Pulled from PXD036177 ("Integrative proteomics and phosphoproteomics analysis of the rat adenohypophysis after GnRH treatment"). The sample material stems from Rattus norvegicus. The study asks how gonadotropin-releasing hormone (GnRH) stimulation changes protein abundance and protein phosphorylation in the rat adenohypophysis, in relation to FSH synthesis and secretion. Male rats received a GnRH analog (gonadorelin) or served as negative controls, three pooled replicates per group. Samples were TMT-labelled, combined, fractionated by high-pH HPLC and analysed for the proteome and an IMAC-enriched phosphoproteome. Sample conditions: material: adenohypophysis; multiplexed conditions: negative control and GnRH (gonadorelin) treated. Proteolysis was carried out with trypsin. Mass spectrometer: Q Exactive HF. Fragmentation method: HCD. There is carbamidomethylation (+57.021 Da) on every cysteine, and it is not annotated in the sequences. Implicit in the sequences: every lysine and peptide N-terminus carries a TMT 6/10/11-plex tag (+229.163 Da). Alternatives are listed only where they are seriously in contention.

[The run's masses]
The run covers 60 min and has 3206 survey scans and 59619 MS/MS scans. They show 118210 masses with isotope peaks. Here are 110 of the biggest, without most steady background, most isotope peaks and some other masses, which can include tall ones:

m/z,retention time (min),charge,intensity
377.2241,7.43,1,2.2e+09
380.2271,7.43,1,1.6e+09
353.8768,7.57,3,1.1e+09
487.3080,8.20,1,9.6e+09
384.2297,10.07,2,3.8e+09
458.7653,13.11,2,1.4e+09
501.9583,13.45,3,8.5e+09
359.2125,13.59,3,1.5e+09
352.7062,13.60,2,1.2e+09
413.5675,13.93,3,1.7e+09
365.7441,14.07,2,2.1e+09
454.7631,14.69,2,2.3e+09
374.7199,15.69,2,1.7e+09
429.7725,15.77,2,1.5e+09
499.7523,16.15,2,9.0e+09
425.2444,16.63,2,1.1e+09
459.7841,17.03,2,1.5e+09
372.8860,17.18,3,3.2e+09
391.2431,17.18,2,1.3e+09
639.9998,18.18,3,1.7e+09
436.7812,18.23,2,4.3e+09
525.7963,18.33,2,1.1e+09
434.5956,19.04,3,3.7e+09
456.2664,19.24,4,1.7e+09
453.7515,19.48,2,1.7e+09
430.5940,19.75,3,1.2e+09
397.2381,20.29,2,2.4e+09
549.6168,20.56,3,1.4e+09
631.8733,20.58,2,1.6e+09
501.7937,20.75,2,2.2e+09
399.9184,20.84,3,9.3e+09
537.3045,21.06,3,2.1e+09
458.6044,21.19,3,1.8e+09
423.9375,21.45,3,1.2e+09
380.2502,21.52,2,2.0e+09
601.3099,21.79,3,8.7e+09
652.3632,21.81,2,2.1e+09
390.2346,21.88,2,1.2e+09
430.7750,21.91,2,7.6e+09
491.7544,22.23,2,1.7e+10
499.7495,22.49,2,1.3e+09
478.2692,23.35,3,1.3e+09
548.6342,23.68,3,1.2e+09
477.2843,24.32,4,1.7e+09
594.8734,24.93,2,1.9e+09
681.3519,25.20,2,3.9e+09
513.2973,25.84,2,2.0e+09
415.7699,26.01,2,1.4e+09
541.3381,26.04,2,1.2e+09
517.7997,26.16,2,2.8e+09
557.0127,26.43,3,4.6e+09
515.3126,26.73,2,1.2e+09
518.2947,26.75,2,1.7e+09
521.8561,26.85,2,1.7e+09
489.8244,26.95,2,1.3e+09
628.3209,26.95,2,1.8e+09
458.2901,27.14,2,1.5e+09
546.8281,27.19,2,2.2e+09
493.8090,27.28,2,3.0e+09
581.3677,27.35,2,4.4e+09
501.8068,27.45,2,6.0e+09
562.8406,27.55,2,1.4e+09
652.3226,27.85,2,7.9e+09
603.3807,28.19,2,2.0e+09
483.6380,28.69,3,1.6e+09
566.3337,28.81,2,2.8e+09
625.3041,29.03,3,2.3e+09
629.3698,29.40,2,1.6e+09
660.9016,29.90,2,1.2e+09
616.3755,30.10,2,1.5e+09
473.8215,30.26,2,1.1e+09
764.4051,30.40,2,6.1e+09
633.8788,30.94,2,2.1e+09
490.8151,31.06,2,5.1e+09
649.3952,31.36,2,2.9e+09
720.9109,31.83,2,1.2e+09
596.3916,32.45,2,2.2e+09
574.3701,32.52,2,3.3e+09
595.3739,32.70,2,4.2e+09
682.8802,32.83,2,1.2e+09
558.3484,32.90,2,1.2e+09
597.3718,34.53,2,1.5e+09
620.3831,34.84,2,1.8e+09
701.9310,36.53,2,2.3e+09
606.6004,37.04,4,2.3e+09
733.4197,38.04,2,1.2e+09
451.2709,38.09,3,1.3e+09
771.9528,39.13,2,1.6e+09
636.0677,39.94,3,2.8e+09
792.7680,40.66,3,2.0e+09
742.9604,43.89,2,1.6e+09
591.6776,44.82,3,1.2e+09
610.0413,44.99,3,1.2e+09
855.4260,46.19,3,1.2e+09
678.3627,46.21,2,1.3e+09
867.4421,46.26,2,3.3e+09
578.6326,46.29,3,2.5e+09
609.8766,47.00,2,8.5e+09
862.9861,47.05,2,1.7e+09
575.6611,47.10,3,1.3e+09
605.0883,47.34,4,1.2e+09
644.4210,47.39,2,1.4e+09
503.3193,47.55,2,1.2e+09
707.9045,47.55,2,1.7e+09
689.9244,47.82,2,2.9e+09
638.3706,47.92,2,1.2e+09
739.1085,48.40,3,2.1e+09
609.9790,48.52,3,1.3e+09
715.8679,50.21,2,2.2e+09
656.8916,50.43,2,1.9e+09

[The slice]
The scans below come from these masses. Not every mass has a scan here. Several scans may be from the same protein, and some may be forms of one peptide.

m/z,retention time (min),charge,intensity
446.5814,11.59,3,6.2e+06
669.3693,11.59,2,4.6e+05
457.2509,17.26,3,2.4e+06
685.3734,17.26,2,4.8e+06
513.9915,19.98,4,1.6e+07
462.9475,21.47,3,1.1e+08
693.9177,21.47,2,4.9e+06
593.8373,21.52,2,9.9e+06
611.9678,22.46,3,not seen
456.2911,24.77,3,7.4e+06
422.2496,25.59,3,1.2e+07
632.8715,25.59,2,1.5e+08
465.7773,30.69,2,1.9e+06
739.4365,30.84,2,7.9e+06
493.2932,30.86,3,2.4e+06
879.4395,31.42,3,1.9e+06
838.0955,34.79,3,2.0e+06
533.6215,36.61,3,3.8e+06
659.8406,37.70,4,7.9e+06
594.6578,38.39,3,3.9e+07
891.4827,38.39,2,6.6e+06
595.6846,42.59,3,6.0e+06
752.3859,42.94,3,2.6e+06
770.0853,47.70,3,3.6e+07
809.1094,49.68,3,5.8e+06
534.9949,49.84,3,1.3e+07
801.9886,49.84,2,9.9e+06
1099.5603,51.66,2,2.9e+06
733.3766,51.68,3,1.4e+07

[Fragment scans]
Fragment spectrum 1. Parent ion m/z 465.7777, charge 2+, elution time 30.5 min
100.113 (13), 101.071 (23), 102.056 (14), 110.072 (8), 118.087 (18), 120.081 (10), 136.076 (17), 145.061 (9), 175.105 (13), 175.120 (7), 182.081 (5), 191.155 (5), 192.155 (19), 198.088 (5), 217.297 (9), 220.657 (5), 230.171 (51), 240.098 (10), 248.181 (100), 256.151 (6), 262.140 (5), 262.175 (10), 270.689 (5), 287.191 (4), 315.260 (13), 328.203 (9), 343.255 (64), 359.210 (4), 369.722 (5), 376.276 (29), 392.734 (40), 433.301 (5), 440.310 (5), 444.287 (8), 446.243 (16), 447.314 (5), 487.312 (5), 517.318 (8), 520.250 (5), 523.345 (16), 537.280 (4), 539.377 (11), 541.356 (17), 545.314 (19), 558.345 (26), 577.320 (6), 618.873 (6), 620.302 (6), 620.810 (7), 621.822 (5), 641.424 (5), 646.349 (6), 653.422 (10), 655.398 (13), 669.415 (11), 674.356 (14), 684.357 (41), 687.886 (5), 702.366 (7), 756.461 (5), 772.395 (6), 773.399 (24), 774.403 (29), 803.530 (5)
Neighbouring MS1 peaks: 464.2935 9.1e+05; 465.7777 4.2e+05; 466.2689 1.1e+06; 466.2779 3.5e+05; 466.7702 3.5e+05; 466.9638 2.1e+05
Proposed sequence: IPTQSGV, probability 98%
From: General transcription factor IIH subunit 2 (Gtf2h2, A0JN27)
Fragment annotation: immonium Q = 101.071, y1 = 118.087, tag ion = 230.171, y3 = 262.140, a1 = 315.260, b1 = 343.255, b2 = 440.310, b3-H2O = 523.345, b3 = 541.356, a4 = 641.424, b4 = 669.415

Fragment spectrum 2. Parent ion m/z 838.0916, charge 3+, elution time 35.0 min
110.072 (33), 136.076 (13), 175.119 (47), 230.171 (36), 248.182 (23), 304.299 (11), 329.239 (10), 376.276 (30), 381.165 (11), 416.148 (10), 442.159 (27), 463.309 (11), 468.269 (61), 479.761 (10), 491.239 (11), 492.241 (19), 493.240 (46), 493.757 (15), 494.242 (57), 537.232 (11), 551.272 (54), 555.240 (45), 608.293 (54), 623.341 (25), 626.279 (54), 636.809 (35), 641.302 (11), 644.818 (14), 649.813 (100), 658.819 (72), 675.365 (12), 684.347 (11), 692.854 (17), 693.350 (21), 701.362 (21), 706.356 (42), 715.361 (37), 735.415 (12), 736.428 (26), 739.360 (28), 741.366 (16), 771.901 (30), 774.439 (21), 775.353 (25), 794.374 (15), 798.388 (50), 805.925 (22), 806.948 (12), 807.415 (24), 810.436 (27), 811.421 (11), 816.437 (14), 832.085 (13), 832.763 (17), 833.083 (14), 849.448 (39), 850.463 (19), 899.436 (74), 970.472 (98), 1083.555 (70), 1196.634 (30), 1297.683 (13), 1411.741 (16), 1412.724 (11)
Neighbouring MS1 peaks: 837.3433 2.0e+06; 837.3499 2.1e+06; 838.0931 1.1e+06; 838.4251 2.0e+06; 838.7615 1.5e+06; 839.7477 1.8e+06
Proposed sequence: VVCFNHDNTLLATGGTDGHVR, probability 99%
From: a variant or close relative of Guanine nucleotide-exchange factor SEC12 (Preb, Q9WTV0)
Fragment annotation: immonium H = 110.072, y1 = 175.119, tag ion = 230.171, b1 = 329.239, y4 = 468.269, b6(2+) = 493.757, b7(2+) = 551.272, b8(2+) = 608.293, b9-H2O(2+) = 649.813, b9(2+) = 658.819, y6 = 684.347, b10(2+) = 715.361, b4 = 735.415, y7 = 741.366, b11(2+) = 771.901, y8 = 798.388, b12(2+) = 807.415, prec-H2O(3+) = 832.085, b5 = 849.448, y9 = 899.436, y10 = 970.472, y11 = 1083.555, y12 = 1196.634, y13 = 1297.683, y14 = 1411.741

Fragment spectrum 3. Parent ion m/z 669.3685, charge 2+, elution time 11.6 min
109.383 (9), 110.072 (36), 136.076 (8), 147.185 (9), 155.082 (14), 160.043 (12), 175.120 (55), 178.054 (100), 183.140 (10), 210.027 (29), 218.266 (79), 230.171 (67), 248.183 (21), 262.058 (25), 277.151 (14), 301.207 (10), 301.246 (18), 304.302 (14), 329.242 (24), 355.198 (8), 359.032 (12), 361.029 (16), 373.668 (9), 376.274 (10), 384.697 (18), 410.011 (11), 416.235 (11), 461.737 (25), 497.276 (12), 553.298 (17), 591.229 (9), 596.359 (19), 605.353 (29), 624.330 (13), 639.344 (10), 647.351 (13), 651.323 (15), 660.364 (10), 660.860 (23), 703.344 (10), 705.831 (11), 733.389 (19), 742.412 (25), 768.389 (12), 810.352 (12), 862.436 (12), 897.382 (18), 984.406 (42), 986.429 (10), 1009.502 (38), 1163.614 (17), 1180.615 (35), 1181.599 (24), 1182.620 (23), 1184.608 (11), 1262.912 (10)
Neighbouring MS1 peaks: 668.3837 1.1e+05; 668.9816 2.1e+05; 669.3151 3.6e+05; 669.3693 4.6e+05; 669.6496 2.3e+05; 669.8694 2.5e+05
Proposed sequence: VFEHHGQVR, probability 95%
From: General transcription factor IIH subunit 2 (Gtf2h2, A0JN27)
Fragment annotation: immonium H = 110.072, y1 = 175.120, tag ion = 230.171, a1 = 301.246, b1 = 329.242, b3 = 605.353, prec-H2O(2+) = 660.364, prec-NH3(2+) = 660.860, y6 = 733.389, b4 = 742.412, y7 = 862.436, y8 = 1009.502, b8 = 1163.614
Likely interfering peptide: GEHASGPGVSSSSVDCSR (3+, m/z 668.98): b2 = 416.235, b3 = 553.298, b4 = 624.330, b6 = 768.389, y8 = 897.382, y9 = 984.406

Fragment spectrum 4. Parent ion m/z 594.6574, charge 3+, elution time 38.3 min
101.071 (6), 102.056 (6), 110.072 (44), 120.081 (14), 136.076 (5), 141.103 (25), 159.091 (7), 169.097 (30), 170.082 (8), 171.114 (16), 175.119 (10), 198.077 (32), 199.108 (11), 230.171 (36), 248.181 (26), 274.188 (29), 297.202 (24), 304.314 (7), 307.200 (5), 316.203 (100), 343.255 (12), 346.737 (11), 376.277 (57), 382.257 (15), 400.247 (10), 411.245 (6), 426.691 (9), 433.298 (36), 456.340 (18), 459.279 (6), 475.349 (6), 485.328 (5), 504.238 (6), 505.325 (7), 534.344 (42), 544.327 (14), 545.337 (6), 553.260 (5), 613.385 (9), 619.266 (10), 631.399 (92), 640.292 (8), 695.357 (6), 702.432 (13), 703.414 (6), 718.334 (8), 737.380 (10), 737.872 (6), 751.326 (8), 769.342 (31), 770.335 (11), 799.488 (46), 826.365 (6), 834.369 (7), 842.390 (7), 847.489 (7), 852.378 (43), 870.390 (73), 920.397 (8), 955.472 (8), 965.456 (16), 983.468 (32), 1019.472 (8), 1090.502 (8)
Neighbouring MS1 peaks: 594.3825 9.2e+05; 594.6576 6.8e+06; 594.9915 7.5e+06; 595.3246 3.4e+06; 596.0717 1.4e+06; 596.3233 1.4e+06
Proposed sequence: LLHVAVSDVN(+0.98)DDVR, probability 98%
From: 26S proteasome non-ATPase regulatory subunit 1 (Psmd1, O88761)
Fragment annotation: immonium H = 110.072, y1 = 175.119, tag ion = 230.171, y2 = 274.188, b3(2+) = 297.202, b1 = 343.255, b4(2+) = 346.737, b5(2+) = 382.257, b2 = 456.340, y4 = 504.238, y5 = 619.266, y6 = 718.334, y8 = 920.397, y9 = 1019.472, y10 = 1090.502

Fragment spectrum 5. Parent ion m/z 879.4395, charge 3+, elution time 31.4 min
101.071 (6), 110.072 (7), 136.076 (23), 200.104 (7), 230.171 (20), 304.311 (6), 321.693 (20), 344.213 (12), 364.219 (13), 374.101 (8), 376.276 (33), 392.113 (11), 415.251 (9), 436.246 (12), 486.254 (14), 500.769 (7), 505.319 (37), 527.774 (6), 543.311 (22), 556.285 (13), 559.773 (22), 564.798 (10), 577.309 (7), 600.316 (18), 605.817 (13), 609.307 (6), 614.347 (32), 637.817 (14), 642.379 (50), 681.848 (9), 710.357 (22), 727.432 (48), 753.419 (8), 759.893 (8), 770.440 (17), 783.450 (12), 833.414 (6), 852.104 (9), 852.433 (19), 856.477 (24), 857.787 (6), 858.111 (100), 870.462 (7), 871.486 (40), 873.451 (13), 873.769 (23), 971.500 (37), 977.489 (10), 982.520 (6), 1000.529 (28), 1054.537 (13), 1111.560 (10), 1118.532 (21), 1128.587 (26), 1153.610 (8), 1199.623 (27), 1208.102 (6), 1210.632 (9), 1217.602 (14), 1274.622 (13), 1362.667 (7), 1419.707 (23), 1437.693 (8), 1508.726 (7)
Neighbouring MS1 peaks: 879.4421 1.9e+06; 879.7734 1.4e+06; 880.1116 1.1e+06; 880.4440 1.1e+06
Proposed sequence: NAQAIEDM(+15.99)VGYAQETQHEK, probability 99%
From: a variant or close relative of 26S proteasome non-ATPase regulatory subunit 1 (Psmd1, O88761)
Fragment annotation: immonium Q = 101.071, immonium H = 110.072, immonium Y = 136.076, int(AQ) = 200.104, tag ion = 230.171, y3(2+) = 321.693, b1 = 344.213, int(EDM(+15.99)-H2O) = 374.101, y1 = 376.276, int(EDM(+15.99)) = 392.113, b2 = 415.251, y5(2+) = 436.246, y6(2+) = 500.769, y2 = 505.319, b3 = 543.311, y7-NH3(2+) = 556.285, y7(2+) = 564.798, y8(2+) = 600.316, b4 = 614.347, y3 = 642.379, y9(2+) = 681.848, y10(2+) = 710.357, b5 = 727.432, y11(2+) = 759.893, y4 = 770.440, y12(2+) = 833.414, b6 = 856.477, prec-CH4SO(3+) = 858.111, y5 = 871.486, prec-NH3(3+) = 873.769, b7 = 971.500, y6-H2O = 982.520, y6 = 1000.529, b8-CH4SO = 1054.537, y7-NH3 = 1111.560, b8 = 1118.532, y7 = 1128.587, b9-CH4SO = 1153.610, y8 = 1199.623, b10-CH4SO = 1210.632, b9 = 1217.602, b10 = 1274.622, y10 = 1419.707, b11 = 1437.693, b12 = 1508.726

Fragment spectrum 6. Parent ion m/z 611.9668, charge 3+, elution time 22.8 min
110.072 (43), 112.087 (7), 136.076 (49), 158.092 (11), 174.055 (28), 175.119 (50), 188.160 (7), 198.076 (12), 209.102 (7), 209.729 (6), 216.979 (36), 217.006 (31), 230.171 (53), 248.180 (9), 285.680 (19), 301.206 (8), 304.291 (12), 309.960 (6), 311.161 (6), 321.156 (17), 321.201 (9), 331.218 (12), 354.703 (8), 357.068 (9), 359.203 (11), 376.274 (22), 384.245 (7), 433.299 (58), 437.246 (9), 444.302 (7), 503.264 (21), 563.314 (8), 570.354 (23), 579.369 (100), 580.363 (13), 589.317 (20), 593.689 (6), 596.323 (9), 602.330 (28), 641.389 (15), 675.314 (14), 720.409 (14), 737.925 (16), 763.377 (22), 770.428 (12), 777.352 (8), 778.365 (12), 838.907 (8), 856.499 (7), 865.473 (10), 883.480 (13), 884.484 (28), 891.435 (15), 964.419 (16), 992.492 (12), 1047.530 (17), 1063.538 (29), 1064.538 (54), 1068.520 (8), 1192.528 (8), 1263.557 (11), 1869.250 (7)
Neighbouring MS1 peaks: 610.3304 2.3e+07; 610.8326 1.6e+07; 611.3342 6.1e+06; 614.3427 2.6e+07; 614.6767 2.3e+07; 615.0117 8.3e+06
Proposed sequence: no peptide assigned

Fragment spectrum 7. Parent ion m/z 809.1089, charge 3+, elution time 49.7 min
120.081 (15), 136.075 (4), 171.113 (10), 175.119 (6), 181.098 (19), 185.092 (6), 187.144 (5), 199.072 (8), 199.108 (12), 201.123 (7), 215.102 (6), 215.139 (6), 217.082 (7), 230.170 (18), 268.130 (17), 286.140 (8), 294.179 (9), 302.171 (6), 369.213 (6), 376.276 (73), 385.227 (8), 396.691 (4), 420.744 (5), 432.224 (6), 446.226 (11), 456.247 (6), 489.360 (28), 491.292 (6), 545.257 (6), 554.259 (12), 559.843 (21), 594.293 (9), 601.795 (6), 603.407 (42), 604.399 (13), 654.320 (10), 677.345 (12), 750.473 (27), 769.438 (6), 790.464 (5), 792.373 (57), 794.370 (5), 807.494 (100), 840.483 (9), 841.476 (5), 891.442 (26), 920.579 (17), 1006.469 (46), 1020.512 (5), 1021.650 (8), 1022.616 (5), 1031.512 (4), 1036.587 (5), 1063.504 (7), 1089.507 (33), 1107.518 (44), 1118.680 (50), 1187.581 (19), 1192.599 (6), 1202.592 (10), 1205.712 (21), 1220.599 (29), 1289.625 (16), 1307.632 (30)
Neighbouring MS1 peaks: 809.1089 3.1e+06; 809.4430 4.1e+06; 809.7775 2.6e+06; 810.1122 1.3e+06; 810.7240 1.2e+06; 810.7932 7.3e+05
Proposed sequence: FNGEDVDTISPTLGFNIK, probability 99%
From: ADP-ribosylation factor-like protein 2 (Arl2, O08697)
Fragment annotation: immonium F = 120.081, int(LG) = 171.113, int(PT-H2O) = 181.098, int(SP) = 185.092, int(TI-CO) = 187.144, int(DT-H2O) = 199.072, int(PT) = 199.108, int(IS) = 201.123, int(DV) = 215.102, int(TI) = 215.139, int(DT) = 217.082, tag ion = 230.170, int(SPT-H2O) = 268.130, int(SPT) = 286.140, int(TIS) = 302.171, int(PTLG) = 369.213, y1 = 376.276, int(LGFN) = 432.224, y2 = 489.360, y8(2+) = 559.843, y3 = 603.407, b4 = 677.345, y4 = 750.473, y5-NH3 = 790.464, b5 = 792.373, y5 = 807.494, b6 = 891.442, y6 = 920.579, b7 = 1006.469, b8-H2O = 1089.507, b8 = 1107.518, y8 = 1118.680, a9 = 1192.599, b9-H2O = 1202.592, y9 = 1205.712, b9 = 1220.599, b10-H2O = 1289.625, b10 = 1307.632

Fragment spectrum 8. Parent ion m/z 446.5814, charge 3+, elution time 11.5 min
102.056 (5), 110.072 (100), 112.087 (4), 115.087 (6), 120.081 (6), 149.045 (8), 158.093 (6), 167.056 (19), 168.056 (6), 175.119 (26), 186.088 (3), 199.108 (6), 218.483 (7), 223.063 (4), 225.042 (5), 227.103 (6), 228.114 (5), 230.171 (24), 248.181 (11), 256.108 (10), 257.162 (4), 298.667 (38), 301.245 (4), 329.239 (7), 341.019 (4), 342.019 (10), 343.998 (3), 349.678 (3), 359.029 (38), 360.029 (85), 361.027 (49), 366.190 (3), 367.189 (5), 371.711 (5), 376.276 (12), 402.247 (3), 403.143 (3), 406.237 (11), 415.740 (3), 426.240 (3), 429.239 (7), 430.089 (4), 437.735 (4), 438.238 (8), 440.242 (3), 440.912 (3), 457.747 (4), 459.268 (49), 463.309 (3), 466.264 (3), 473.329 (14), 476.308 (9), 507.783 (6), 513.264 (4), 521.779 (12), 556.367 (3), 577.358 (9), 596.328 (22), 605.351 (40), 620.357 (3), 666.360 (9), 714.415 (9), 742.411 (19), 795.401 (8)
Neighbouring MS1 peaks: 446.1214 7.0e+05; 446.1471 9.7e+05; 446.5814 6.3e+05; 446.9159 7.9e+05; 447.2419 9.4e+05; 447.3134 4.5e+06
Same neutral mass as scan 3, at another charge and at about the same time. The peaks in common include that scan's b1, b3, b4 and y1.
Proposed sequence: VFEHHGQVR, probability 99%
From: General transcription factor IIH subunit 2 (Gtf2h2, A0JN27)
Fragment annotation: immonium E = 102.056, immonium H = 110.072, immonium R-NH3 = 112.087, immonium F = 120.081, y1-NH3 = 158.093, y1 = 175.119, int(GQ) = 186.088, tag ion = 230.171, y2-NH3 = 257.162, y5(2+) = 298.667, a1 = 301.245, b1 = 329.239, b4(2+) = 371.711, y3 = 402.247, b5(2+) = 440.242, y4 = 459.268, b2 = 476.308, a3 = 577.358, y5 = 596.328, b3 = 605.351, a4 = 714.415, b4 = 742.411

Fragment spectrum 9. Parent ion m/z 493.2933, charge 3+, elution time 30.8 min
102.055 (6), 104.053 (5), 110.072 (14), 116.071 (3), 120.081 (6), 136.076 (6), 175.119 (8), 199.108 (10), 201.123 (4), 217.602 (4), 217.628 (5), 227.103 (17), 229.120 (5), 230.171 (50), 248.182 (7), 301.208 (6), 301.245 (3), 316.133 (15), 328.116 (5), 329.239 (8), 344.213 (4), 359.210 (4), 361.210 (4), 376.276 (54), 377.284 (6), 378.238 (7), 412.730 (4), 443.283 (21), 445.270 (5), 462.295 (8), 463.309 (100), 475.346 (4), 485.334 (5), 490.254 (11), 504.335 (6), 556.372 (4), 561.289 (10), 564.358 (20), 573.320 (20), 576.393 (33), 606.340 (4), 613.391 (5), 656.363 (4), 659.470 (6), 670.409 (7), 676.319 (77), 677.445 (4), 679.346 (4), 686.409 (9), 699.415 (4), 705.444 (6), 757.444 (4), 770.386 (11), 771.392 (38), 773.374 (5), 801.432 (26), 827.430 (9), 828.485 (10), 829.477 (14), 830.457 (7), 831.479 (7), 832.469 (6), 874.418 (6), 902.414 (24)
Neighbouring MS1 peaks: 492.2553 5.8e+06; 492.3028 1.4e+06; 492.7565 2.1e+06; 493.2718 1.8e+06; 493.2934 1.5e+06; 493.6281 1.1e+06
Proposed sequence: NTQLDLTSK, probability 99%
From: Acylglycerol kinase, mitochondrial (Agk, D3Z9L0)
Fragment annotation: tag ion = 230.171, b1 = 344.213, y1 = 376.276, y2 = 463.309, y3 = 564.358, b3 = 573.320, y4 = 677.445, b4 = 686.409, b5 = 801.432

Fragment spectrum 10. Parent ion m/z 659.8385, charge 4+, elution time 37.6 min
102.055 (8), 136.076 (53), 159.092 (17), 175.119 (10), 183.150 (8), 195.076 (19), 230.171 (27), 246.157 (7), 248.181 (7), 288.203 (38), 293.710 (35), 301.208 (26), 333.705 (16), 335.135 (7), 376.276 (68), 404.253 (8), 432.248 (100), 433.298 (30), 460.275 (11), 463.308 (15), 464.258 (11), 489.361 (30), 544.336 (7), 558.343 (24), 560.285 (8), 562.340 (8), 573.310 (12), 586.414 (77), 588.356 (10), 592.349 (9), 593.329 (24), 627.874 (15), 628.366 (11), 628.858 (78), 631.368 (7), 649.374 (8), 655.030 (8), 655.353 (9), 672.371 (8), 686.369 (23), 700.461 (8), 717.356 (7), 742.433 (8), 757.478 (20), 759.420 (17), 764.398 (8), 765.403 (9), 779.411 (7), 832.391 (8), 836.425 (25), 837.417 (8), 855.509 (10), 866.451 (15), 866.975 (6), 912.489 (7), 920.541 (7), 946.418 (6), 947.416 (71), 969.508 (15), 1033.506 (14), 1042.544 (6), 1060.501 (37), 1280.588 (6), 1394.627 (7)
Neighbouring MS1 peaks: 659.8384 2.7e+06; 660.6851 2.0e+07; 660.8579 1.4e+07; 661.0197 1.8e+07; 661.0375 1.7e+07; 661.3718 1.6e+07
Proposed sequence: DKPEEQWWNAEDSEGK at M+1, probability 99%
From: Adapter molecule crk (Crk, Q63768)
Fragment annotation: immonium E = 102.055, immonium W = 159.092, tag ion = 230.171, y1 = 376.276, y2 = 433.298, y3-H2O = 544.336, y3 = 562.340, b6(2+) = 593.329, y4-H2O = 631.368, y4 = 649.374, b7(2+) = 686.369, y5 = 764.398, y5 13C = 765.403, b8(2+) = 779.411, b9(2+) = 836.425, y8-H2O = 1060.501

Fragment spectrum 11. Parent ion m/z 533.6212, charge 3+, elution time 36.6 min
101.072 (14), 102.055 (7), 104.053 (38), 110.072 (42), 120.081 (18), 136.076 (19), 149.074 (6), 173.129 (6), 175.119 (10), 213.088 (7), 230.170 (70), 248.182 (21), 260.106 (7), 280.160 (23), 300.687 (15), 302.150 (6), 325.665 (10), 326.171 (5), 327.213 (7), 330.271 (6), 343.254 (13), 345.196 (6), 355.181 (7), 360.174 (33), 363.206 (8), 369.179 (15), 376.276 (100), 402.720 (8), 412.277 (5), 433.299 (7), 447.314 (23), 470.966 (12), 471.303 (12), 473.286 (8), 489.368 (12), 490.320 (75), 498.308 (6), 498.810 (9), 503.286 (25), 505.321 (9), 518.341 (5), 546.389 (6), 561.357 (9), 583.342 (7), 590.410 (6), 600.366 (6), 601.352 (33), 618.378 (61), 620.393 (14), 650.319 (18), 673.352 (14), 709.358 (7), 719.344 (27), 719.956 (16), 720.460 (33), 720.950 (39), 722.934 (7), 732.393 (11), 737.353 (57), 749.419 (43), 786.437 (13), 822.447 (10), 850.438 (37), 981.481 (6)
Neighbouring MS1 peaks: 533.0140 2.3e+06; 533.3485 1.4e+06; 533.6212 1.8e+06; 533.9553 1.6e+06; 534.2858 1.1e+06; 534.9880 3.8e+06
Proposed sequence: LCM(+15.99)SLMQNK, probability 99%
From: 26S proteasome non-ATPase regulatory subunit 1 (Psmd1, O88761)
Fragment annotation: immonium Q = 101.072, immonium M = 104.053, tag ion = 230.170, int(MQ) = 260.106, b1 = 343.254, y1 = 376.276, y2 = 490.320, b2 = 503.286, y3-H2O = 600.366, y3-NH3 = 601.352, y3 = 618.378, b3 = 650.319, b4-CH4SO = 673.352, a4 = 709.358, b4-H2O = 719.344, y4-NH3 = 732.393, b4 = 737.353, y4 = 749.419, b5-CH4SO = 786.437, a5 = 822.447, b5 = 850.438, b6 = 981.481

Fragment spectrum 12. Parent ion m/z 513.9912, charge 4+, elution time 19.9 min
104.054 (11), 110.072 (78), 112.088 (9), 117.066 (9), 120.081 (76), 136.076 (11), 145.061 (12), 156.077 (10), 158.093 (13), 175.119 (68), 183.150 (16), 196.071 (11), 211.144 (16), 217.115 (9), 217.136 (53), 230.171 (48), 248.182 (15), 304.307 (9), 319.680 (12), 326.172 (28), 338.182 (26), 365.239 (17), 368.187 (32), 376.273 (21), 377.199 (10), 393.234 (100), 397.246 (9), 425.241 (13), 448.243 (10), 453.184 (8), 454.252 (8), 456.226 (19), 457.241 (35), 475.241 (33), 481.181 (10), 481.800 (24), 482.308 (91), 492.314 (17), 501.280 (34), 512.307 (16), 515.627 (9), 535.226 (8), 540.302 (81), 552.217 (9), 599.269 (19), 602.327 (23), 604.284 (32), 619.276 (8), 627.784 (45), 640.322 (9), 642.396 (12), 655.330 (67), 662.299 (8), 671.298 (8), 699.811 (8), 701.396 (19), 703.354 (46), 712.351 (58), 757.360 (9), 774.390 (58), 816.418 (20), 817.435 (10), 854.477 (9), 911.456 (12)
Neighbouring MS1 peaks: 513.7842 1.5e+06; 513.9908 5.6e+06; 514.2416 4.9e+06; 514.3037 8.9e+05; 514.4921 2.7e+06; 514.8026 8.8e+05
Proposed sequence: unassigned

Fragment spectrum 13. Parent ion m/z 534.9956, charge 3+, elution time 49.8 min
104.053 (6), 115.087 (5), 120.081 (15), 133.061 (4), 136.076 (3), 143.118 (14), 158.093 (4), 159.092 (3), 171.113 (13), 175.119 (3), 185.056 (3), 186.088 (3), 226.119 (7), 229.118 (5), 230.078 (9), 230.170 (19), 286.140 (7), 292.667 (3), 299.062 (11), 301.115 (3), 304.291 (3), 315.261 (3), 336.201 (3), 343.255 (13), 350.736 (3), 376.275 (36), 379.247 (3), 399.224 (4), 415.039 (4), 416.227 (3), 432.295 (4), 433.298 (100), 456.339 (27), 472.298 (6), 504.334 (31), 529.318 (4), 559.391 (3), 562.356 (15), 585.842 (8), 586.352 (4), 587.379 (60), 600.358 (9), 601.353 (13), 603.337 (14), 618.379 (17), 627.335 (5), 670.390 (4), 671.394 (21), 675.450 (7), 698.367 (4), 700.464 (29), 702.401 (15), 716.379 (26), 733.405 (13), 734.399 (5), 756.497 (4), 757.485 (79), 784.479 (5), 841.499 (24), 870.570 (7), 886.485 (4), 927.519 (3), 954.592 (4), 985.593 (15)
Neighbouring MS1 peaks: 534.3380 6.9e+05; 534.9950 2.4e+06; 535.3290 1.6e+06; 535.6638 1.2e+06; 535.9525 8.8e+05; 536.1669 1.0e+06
Proposed sequence: LLMLGLDNAGK, probability 99%
From: ADP-ribosylation factor-like protein 2 (Arl2, O08697)
Fragment annotation: immonium M = 104.053, int(LG-CO) = 143.118, int(NA-CO) = 158.093, int(LG) = 171.113, int(NA) = 186.088, int(LD) = 229.118, int(DN) = 230.078, tag ion = 230.170, int(GLD) = 286.140, int(DNA) = 301.115, a1 = 315.261, b1 = 343.255, y1 = 376.275, int(LGLD) = 399.224, y2 = 433.298, b2 = 456.339, y3 = 504.334, prec-NH3(3+) = 529.318, b3 = 587.379, y4-NH3 = 601.353, y4 = 618.379, b4 = 700.464, y5-NH3 = 716.379, y5 = 733.405, b5 = 757.485, b6 = 870.570, y7-NH3 = 886.485, b7 = 985.593

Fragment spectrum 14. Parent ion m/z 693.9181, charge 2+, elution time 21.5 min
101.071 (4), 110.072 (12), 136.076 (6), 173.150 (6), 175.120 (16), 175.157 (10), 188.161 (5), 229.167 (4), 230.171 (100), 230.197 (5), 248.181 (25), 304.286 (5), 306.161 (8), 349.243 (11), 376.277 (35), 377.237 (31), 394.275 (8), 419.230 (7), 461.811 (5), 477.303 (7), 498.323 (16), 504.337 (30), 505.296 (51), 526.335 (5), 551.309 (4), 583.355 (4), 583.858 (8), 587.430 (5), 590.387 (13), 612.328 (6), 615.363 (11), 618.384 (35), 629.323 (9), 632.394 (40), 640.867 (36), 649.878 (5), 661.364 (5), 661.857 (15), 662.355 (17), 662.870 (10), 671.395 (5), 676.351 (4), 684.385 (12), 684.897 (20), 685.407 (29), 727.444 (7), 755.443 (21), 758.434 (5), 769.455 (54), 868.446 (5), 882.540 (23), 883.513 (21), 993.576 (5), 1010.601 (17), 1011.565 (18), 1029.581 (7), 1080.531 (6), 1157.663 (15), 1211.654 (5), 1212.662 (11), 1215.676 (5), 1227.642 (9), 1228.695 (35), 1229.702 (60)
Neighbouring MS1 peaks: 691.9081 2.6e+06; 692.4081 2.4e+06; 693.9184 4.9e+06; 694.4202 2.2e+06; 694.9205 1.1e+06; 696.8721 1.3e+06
Proposed sequence: FQIHQQK, probability 99%
From: Guanine nucleotide-exchange factor SEC12 (Preb, Q9WTV0)
Fragment annotation: immonium Q = 101.071, immonium H = 110.072, tag ion = 230.171, a1 = 349.243, y1 = 376.277, b1 = 377.237, a2 = 477.303, y2 = 504.337, b2 = 505.296, a3 = 590.387, y3-NH3 = 615.363, b3 = 618.384, y3 = 632.394, prec-NH3(2+) = 685.407, a4 = 727.444, b4 = 755.443, y4 = 769.455, y5 = 882.540, b5 = 883.513, y6-NH3 = 993.576, y6 = 1010.601, b6 = 1011.565

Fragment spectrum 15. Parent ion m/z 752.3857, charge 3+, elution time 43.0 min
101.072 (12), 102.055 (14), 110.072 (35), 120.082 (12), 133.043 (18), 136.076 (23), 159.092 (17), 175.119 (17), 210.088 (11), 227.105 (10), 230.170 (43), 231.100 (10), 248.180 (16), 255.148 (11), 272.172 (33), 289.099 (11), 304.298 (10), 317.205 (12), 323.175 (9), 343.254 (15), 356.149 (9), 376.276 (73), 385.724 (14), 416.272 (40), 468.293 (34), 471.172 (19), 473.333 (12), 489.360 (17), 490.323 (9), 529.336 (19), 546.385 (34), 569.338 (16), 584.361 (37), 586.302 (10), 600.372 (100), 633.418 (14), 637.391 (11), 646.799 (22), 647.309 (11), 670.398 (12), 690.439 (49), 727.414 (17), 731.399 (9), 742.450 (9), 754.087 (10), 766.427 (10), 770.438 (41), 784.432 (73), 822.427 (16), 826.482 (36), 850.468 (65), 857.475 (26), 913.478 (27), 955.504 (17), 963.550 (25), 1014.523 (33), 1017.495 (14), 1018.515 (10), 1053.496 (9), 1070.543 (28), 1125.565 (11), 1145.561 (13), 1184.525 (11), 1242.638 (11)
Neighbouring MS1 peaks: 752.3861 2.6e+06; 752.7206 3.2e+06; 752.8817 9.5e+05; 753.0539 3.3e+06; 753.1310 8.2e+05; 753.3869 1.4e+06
Proposed sequence: SVPAWSCQM(+15.99)ICGSGLK, probability 99%
From: Acetyl-CoA acetyltransferase, cytosolic (Acat2, Q5XI22)
Fragment annotation: immonium Q = 101.072, immonium C(cam) = 133.043, immonium W = 159.092, tag ion = 230.170, b1 = 317.205, y1 = 376.276, b2 = 416.272, y2 = 489.360, y3 = 546.385, b4 = 584.361, y4 = 633.418, y5 = 690.439, a5 = 742.450, b5 = 770.438, y6 = 850.468, b6 = 857.475, y7 = 963.550, b7 = 1017.495, b8 = 1145.561

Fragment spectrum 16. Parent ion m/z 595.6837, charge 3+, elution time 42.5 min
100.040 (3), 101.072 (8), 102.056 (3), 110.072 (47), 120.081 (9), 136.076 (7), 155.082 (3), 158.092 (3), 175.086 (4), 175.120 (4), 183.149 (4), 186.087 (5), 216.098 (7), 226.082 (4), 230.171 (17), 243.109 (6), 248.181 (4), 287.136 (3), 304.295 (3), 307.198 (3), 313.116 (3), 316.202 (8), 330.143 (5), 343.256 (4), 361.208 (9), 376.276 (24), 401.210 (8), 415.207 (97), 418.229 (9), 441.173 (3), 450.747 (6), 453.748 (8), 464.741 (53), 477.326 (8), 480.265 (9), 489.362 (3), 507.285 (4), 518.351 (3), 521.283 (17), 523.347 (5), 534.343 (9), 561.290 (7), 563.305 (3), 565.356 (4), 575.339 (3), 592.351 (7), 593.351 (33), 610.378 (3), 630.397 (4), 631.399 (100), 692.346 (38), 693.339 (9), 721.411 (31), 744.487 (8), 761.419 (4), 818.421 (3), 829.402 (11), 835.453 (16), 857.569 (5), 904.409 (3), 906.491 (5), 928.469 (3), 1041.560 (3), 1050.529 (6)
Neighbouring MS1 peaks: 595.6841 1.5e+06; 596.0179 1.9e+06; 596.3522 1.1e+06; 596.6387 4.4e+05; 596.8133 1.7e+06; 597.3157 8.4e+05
Proposed sequence: DFAEHVLIPGTK, probability 99%
From: Vitamin K-dependent protein Z (Proz_predicted, A6IWJ9)
Fragment annotation: immonium E = 102.056, immonium H = 110.072, immonium F = 120.081, int(PG) = 155.082, tag ion = 230.171, y4-H2O(2+) = 307.198, y4(2+) = 316.202, y1 = 376.276, b5(2+) = 415.207, b6(2+) = 464.741, y2 = 477.326, b7(2+) = 521.283, y3 = 534.343, b3 = 563.305, y4 = 631.399, b4 = 692.346, y5 = 744.487, b5 = 829.402, y6 = 857.569, b6 = 928.469, b7 = 1041.560

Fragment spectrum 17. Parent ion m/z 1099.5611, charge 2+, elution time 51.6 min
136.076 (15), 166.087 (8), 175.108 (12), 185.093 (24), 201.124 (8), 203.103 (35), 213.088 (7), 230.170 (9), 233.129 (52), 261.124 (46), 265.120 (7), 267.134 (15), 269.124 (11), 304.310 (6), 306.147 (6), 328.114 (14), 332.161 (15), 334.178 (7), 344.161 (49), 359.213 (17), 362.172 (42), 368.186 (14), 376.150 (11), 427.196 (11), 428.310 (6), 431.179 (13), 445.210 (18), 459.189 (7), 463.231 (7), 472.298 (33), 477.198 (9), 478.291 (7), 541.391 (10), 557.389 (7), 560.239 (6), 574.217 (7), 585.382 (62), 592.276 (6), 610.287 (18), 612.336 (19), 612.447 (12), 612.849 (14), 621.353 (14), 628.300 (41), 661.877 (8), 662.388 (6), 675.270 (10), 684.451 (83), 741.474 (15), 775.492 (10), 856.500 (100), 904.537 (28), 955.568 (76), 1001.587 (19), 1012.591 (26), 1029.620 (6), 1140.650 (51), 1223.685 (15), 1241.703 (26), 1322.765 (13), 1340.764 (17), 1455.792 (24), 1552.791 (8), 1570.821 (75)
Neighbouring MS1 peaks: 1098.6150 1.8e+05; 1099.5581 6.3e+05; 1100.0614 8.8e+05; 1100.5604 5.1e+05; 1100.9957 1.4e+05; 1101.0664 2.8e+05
Proposed sequence: EILVGDVGQTVDDPYTTF, probability 99%
From: Cofilin-1 (Cfl1, P45592)
Fragment annotation: immonium Y = 136.076, y1 = 166.087, int(TT-CO) = 175.108, int(DP-CO) = 185.093, int(TV) = 201.124, int(TT) = 203.103, int(DP) = 213.088, tag ion = 230.170, int(PY-CO) = 233.129, int(PY) = 261.124, int(YT) = 265.120, y2 = 267.134, int(DDP) = 328.114, int(PYT-H2O) = 344.161, b1 = 359.213, int(PYT) = 362.172, y3 = 368.186, int(DPY) = 376.150, int(TVDD) = 431.179, b2 = 472.298, int(DPYT) = 477.198, a3 = 557.389, b3 = 585.382, y5-H2O = 610.287, y5 = 628.300, b4 = 684.451, b5 = 741.474, b6 = 856.500, b7 = 955.568, b8 = 1012.591, b9 = 1140.650, b10-H2O = 1223.685, b10 = 1241.703, b11-H2O = 1322.765, b11 = 1340.764, b12 = 1455.792, b13 = 1570.821

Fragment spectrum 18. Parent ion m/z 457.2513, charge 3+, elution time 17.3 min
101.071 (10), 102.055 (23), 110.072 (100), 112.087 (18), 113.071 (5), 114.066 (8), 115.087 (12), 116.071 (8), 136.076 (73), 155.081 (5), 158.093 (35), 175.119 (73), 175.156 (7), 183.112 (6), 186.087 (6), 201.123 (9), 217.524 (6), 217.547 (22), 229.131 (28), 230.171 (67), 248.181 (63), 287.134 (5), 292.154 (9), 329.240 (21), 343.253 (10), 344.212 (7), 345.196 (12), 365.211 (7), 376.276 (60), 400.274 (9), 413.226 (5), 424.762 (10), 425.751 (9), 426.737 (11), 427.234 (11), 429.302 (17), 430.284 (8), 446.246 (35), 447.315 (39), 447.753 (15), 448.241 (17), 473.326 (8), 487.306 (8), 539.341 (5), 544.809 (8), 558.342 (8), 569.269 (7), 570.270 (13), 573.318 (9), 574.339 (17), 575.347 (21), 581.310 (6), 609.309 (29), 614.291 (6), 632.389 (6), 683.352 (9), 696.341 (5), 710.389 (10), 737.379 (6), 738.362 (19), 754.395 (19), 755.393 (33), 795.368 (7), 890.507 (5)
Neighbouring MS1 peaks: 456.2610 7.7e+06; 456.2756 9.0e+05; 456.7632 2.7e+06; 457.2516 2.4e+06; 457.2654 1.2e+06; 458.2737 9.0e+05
Proposed sequence: TDYEGQAK, probability 99%
From: Acylglycerol kinase, mitochondrial (Agk, D3Z9L0)
Fragment annotation: immonium Q = 101.071, immonium E = 102.055, immonium Y = 136.076, tag ion = 230.171, y1 = 376.276, y2-H2O = 429.302, y2-NH3 = 430.284, b2 = 446.246, y2 = 447.315, y3-NH3 = 558.342, a3 = 581.310, b3 = 609.309, y4 = 632.389, b4 = 738.362, b5 = 795.368

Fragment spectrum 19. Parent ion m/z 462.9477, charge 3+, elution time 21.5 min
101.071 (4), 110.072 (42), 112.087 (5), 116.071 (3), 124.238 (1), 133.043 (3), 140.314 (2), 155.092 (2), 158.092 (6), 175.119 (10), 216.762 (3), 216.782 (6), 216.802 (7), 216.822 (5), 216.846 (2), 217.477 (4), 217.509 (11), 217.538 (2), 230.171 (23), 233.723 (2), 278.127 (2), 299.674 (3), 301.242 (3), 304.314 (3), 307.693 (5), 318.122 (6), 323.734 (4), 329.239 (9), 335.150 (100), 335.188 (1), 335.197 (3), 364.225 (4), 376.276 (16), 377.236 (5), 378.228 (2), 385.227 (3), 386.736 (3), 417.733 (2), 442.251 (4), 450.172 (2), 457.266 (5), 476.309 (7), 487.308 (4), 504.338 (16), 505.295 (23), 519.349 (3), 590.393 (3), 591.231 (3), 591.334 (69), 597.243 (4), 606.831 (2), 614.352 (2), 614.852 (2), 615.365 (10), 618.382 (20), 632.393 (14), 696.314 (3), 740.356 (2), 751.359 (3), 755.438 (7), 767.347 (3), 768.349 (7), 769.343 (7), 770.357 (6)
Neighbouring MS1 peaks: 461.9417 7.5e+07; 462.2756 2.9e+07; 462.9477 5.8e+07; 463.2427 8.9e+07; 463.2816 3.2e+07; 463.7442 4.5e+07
The same neutral mass as scan 14, at another charge and at about the same time. Recurring here: scan 14's b1, b2, b3, b4, y1, y2 and y3.
Proposed sequence: FQIHQQK, probability 99%
From: Guanine nucleotide-exchange factor SEC12 (Preb, Q9WTV0)
Fragment annotation: immonium Q = 101.071, immonium H = 110.072, tag ion = 230.171, y1 = 376.276, b1 = 377.236, b4(2+) = 378.228, y4(2+) = 385.227, b5(2+) = 442.251, prec-NH3(3+) = 457.266, y2-NH3 = 487.308, y2 = 504.338, b2 = 505.295, a3 = 590.393, y3-NH3 = 615.365, b3 = 618.382, y3 = 632.393, b4 = 755.438

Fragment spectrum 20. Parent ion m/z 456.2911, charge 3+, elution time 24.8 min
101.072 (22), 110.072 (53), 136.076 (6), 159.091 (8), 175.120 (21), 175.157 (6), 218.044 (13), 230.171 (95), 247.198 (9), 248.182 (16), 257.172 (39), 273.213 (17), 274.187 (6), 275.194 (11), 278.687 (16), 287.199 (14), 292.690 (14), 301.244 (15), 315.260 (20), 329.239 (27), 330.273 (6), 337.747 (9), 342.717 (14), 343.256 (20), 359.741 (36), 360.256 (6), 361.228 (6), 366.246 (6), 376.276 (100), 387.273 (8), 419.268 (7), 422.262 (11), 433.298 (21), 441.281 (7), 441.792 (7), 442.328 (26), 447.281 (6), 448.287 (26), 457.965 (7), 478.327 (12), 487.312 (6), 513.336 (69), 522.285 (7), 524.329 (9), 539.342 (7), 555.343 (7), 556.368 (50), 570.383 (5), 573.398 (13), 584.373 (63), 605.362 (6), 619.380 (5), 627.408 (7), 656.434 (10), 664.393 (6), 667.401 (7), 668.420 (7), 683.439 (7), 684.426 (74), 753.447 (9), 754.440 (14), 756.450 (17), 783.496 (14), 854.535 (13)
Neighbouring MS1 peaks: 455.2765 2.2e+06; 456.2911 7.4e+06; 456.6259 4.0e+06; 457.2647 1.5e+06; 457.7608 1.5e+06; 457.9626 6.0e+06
Proposed sequence: VLNQVAHK, probability 99%
From: Large ribosomal subunit protein uL16m (Mrpl16, Q5M818)
Fragment annotation: immonium Q = 101.072, immonium H = 110.072, tag ion = 230.171, y2(2+) = 257.172, y3(2+) = 292.690, a1 = 301.244, b1 = 329.239, y1 = 376.276, b2 = 442.328, y2 = 513.336, b3-NH3 = 539.342, b3 = 556.368, y3 = 584.373, a4 = 656.434, b4-NH3 = 667.401, y4 = 683.439, b4 = 684.426, b5 = 783.496, b6 = 854.535

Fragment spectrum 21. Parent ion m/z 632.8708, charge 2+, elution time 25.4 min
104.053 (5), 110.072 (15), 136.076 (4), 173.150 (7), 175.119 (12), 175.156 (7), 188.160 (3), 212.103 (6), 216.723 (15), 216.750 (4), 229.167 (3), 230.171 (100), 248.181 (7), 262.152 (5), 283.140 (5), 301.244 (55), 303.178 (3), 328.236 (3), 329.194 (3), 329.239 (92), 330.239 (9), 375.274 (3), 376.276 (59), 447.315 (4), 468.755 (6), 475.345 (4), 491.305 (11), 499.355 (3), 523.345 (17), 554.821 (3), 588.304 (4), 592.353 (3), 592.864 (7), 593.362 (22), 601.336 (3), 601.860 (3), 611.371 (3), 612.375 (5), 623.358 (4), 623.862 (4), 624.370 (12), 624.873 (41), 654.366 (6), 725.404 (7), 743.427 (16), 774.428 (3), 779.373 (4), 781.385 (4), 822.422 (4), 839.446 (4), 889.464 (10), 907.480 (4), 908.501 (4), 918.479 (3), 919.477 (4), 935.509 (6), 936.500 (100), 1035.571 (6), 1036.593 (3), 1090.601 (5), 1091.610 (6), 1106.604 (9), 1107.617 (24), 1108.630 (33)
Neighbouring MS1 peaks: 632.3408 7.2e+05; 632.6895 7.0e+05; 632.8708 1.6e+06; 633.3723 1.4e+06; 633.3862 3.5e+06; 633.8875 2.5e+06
Proposed sequence: VPNAYDK, probability 99%
From: Adapter molecule crk (Crk, Q63768)
Fragment annotation: immonium Y = 136.076, int(PN) = 212.103, tag ion = 230.171, int(PNA) = 283.140, a1 = 301.244, b1 = 329.239, y1 = 376.276, y6(2+) = 468.755, y2 = 491.305, b4-H2O = 593.362, b4 = 611.371, prec-H2O(2+) = 623.862, y3 = 654.366, y4 = 725.404, b5 = 774.428, y5-NH3 = 822.422, y5 = 839.446, b6 = 889.464, y6-NH3 = 919.477, y6 = 936.500

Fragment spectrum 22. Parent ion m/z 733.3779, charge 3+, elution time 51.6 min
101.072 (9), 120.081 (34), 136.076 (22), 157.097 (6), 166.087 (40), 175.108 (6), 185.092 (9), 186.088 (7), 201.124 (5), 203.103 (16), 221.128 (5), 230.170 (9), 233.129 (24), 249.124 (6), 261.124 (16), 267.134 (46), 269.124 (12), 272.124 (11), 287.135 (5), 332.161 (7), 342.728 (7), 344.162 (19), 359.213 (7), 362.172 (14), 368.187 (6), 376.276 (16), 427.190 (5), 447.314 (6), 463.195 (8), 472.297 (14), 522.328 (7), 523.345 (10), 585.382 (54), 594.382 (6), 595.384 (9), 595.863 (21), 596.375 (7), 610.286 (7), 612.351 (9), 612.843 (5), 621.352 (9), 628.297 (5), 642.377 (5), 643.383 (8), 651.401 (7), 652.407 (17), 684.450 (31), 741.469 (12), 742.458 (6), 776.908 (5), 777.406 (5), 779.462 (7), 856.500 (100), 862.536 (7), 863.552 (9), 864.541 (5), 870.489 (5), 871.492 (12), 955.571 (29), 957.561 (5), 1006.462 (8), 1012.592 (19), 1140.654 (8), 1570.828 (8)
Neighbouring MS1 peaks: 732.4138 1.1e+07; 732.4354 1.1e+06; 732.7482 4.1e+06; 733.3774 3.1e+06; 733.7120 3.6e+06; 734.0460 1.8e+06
The same neutral mass as scan 17, in a different charge state and at about the same time. Shared peaks include that scan's b7, b8, b9, b13, y1, y2, y3 and y5.
Proposed sequence: EILVGDVGQTVDDPYTTF, probability 99%
From: Cofilin-1 (Cfl1, P45592)
Fragment annotation: immonium Q = 101.072, immonium F = 120.081, immonium Y = 136.076, int(VG) = 157.097, y1 = 166.087, int(TT-CO) = 175.108, int(TT-H2O) = 185.092, int(GQ) = 186.088, int(TV) = 201.124, int(TT) = 203.103, tag ion = 230.170, int(PY-CO) = 233.129, y2-H2O = 249.124, int(PY) = 261.124, y2 = 267.134, int(GQT-H2O) = 269.124, int(VGD) = 272.124, int(GQT) = 287.135, int(PYT-H2O) = 344.162, b1 = 359.213, int(PYT) = 362.172, y3 = 368.187, b2 = 472.297, b3 = 585.382, y5-H2O = 610.286, y5 = 628.297, b4 = 684.450, b5 = 741.469, b6 = 856.500, b7 = 955.571, b8 = 1012.592, b9 = 1140.654, b13 = 1570.828

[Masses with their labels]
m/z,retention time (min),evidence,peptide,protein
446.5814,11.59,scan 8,VFEHHGQVR,Gtf2h2
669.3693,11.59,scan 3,VFEHHGQVR,Gtf2h2
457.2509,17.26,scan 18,TDYEGQAK,Agk
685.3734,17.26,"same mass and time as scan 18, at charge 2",TDYEGQAK,Agk
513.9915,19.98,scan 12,unassigned,-
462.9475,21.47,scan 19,FQIHQQK,Preb
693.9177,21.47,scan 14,FQIHQQK,Preb
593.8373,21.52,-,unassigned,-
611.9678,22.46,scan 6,unassigned,-
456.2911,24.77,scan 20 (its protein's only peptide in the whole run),VLNQVAHK,Mrpl16 (rests on one peptide)
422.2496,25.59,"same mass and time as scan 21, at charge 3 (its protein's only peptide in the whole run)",VPNAYDK,Crk (rests on one peptide)
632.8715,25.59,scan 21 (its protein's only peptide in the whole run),VPNAYDK,Crk (rests on one peptide)
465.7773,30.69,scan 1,IPTQSGV,Gtf2h2
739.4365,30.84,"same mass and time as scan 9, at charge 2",NTQLDLTSK,Agk
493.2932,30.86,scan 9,NTQLDLTSK,Agk
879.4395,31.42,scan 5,NAQAIEDM(+15.99)VGYAQETQHEK,a variant or close relative of Psmd1
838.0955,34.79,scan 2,VVCFNHDNTLLATGGTDGHVR,a variant or close relative of Preb
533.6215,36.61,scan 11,LCM(+15.99)SLMQNK,Psmd1
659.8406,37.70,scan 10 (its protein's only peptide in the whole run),DKPEEQWWNAEDSEGK at M+1,Crk (rests on one peptide)
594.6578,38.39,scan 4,LLHVAVSDVN(+0.98)DDVR,Psmd1
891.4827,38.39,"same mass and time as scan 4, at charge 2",LLHVAVSDVN(+0.98)DDVR,Psmd1
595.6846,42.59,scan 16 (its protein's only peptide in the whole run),DFAEHVLIPGTK,Vitamin K-dependent protein Z (A6IWJ9) (rests on one peptide)
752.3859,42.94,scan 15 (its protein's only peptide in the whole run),SVPAWSCQM(+15.99)ICGSGLK,Acat2 (rests on one peptide)
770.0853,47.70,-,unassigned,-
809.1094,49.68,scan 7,FNGEDVDTISPTLGFNIK,Arl2
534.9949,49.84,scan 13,LLMLGLDNAGK,Arl2
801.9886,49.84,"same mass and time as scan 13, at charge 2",LLMLGLDNAGK,Arl2
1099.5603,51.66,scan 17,EILVGDVGQTVDDPYTTF,Cfl1
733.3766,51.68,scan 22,EILVGDVGQTVDDPYTTF,Cfl1

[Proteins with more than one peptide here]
- Scans 1, 3 and 8: 2 peptides of General transcription factor IIH subunit 2 (Gtf2h2, A0JN27). These scans cover residues 46-54 and 390-396 of its 396 residues.
- Scans 2, 14 and 19: 2 peptides of Guanine nucleotide-exchange factor SEC12 (Preb, Q9WTV0) or of its close relatives.
- Scans 4, 5 and 11: 3 peptides of 26S proteasome non-ATPase regulatory subunit 1 (Psmd1, O88761) or of its close relatives.
- Scans 7 and 13: 2 peptides of ADP-ribosylation factor-like protein 2 (Arl2, O08697). These scans cover residues 19-29 and 36-53 of its 184 residues.
- Scans 9 and 18: 2 peptides of Acylglycerol kinase, mitochondrial (Agk, D3Z9L0). These scans cover residues 169-176 and 387-395 of its 490 residues.
- Scans 10 and 21: 2 peptides of Adapter molecule crk (Crk, Q63768). These scans cover residues 163-178 and 247-253 of its 304 residues.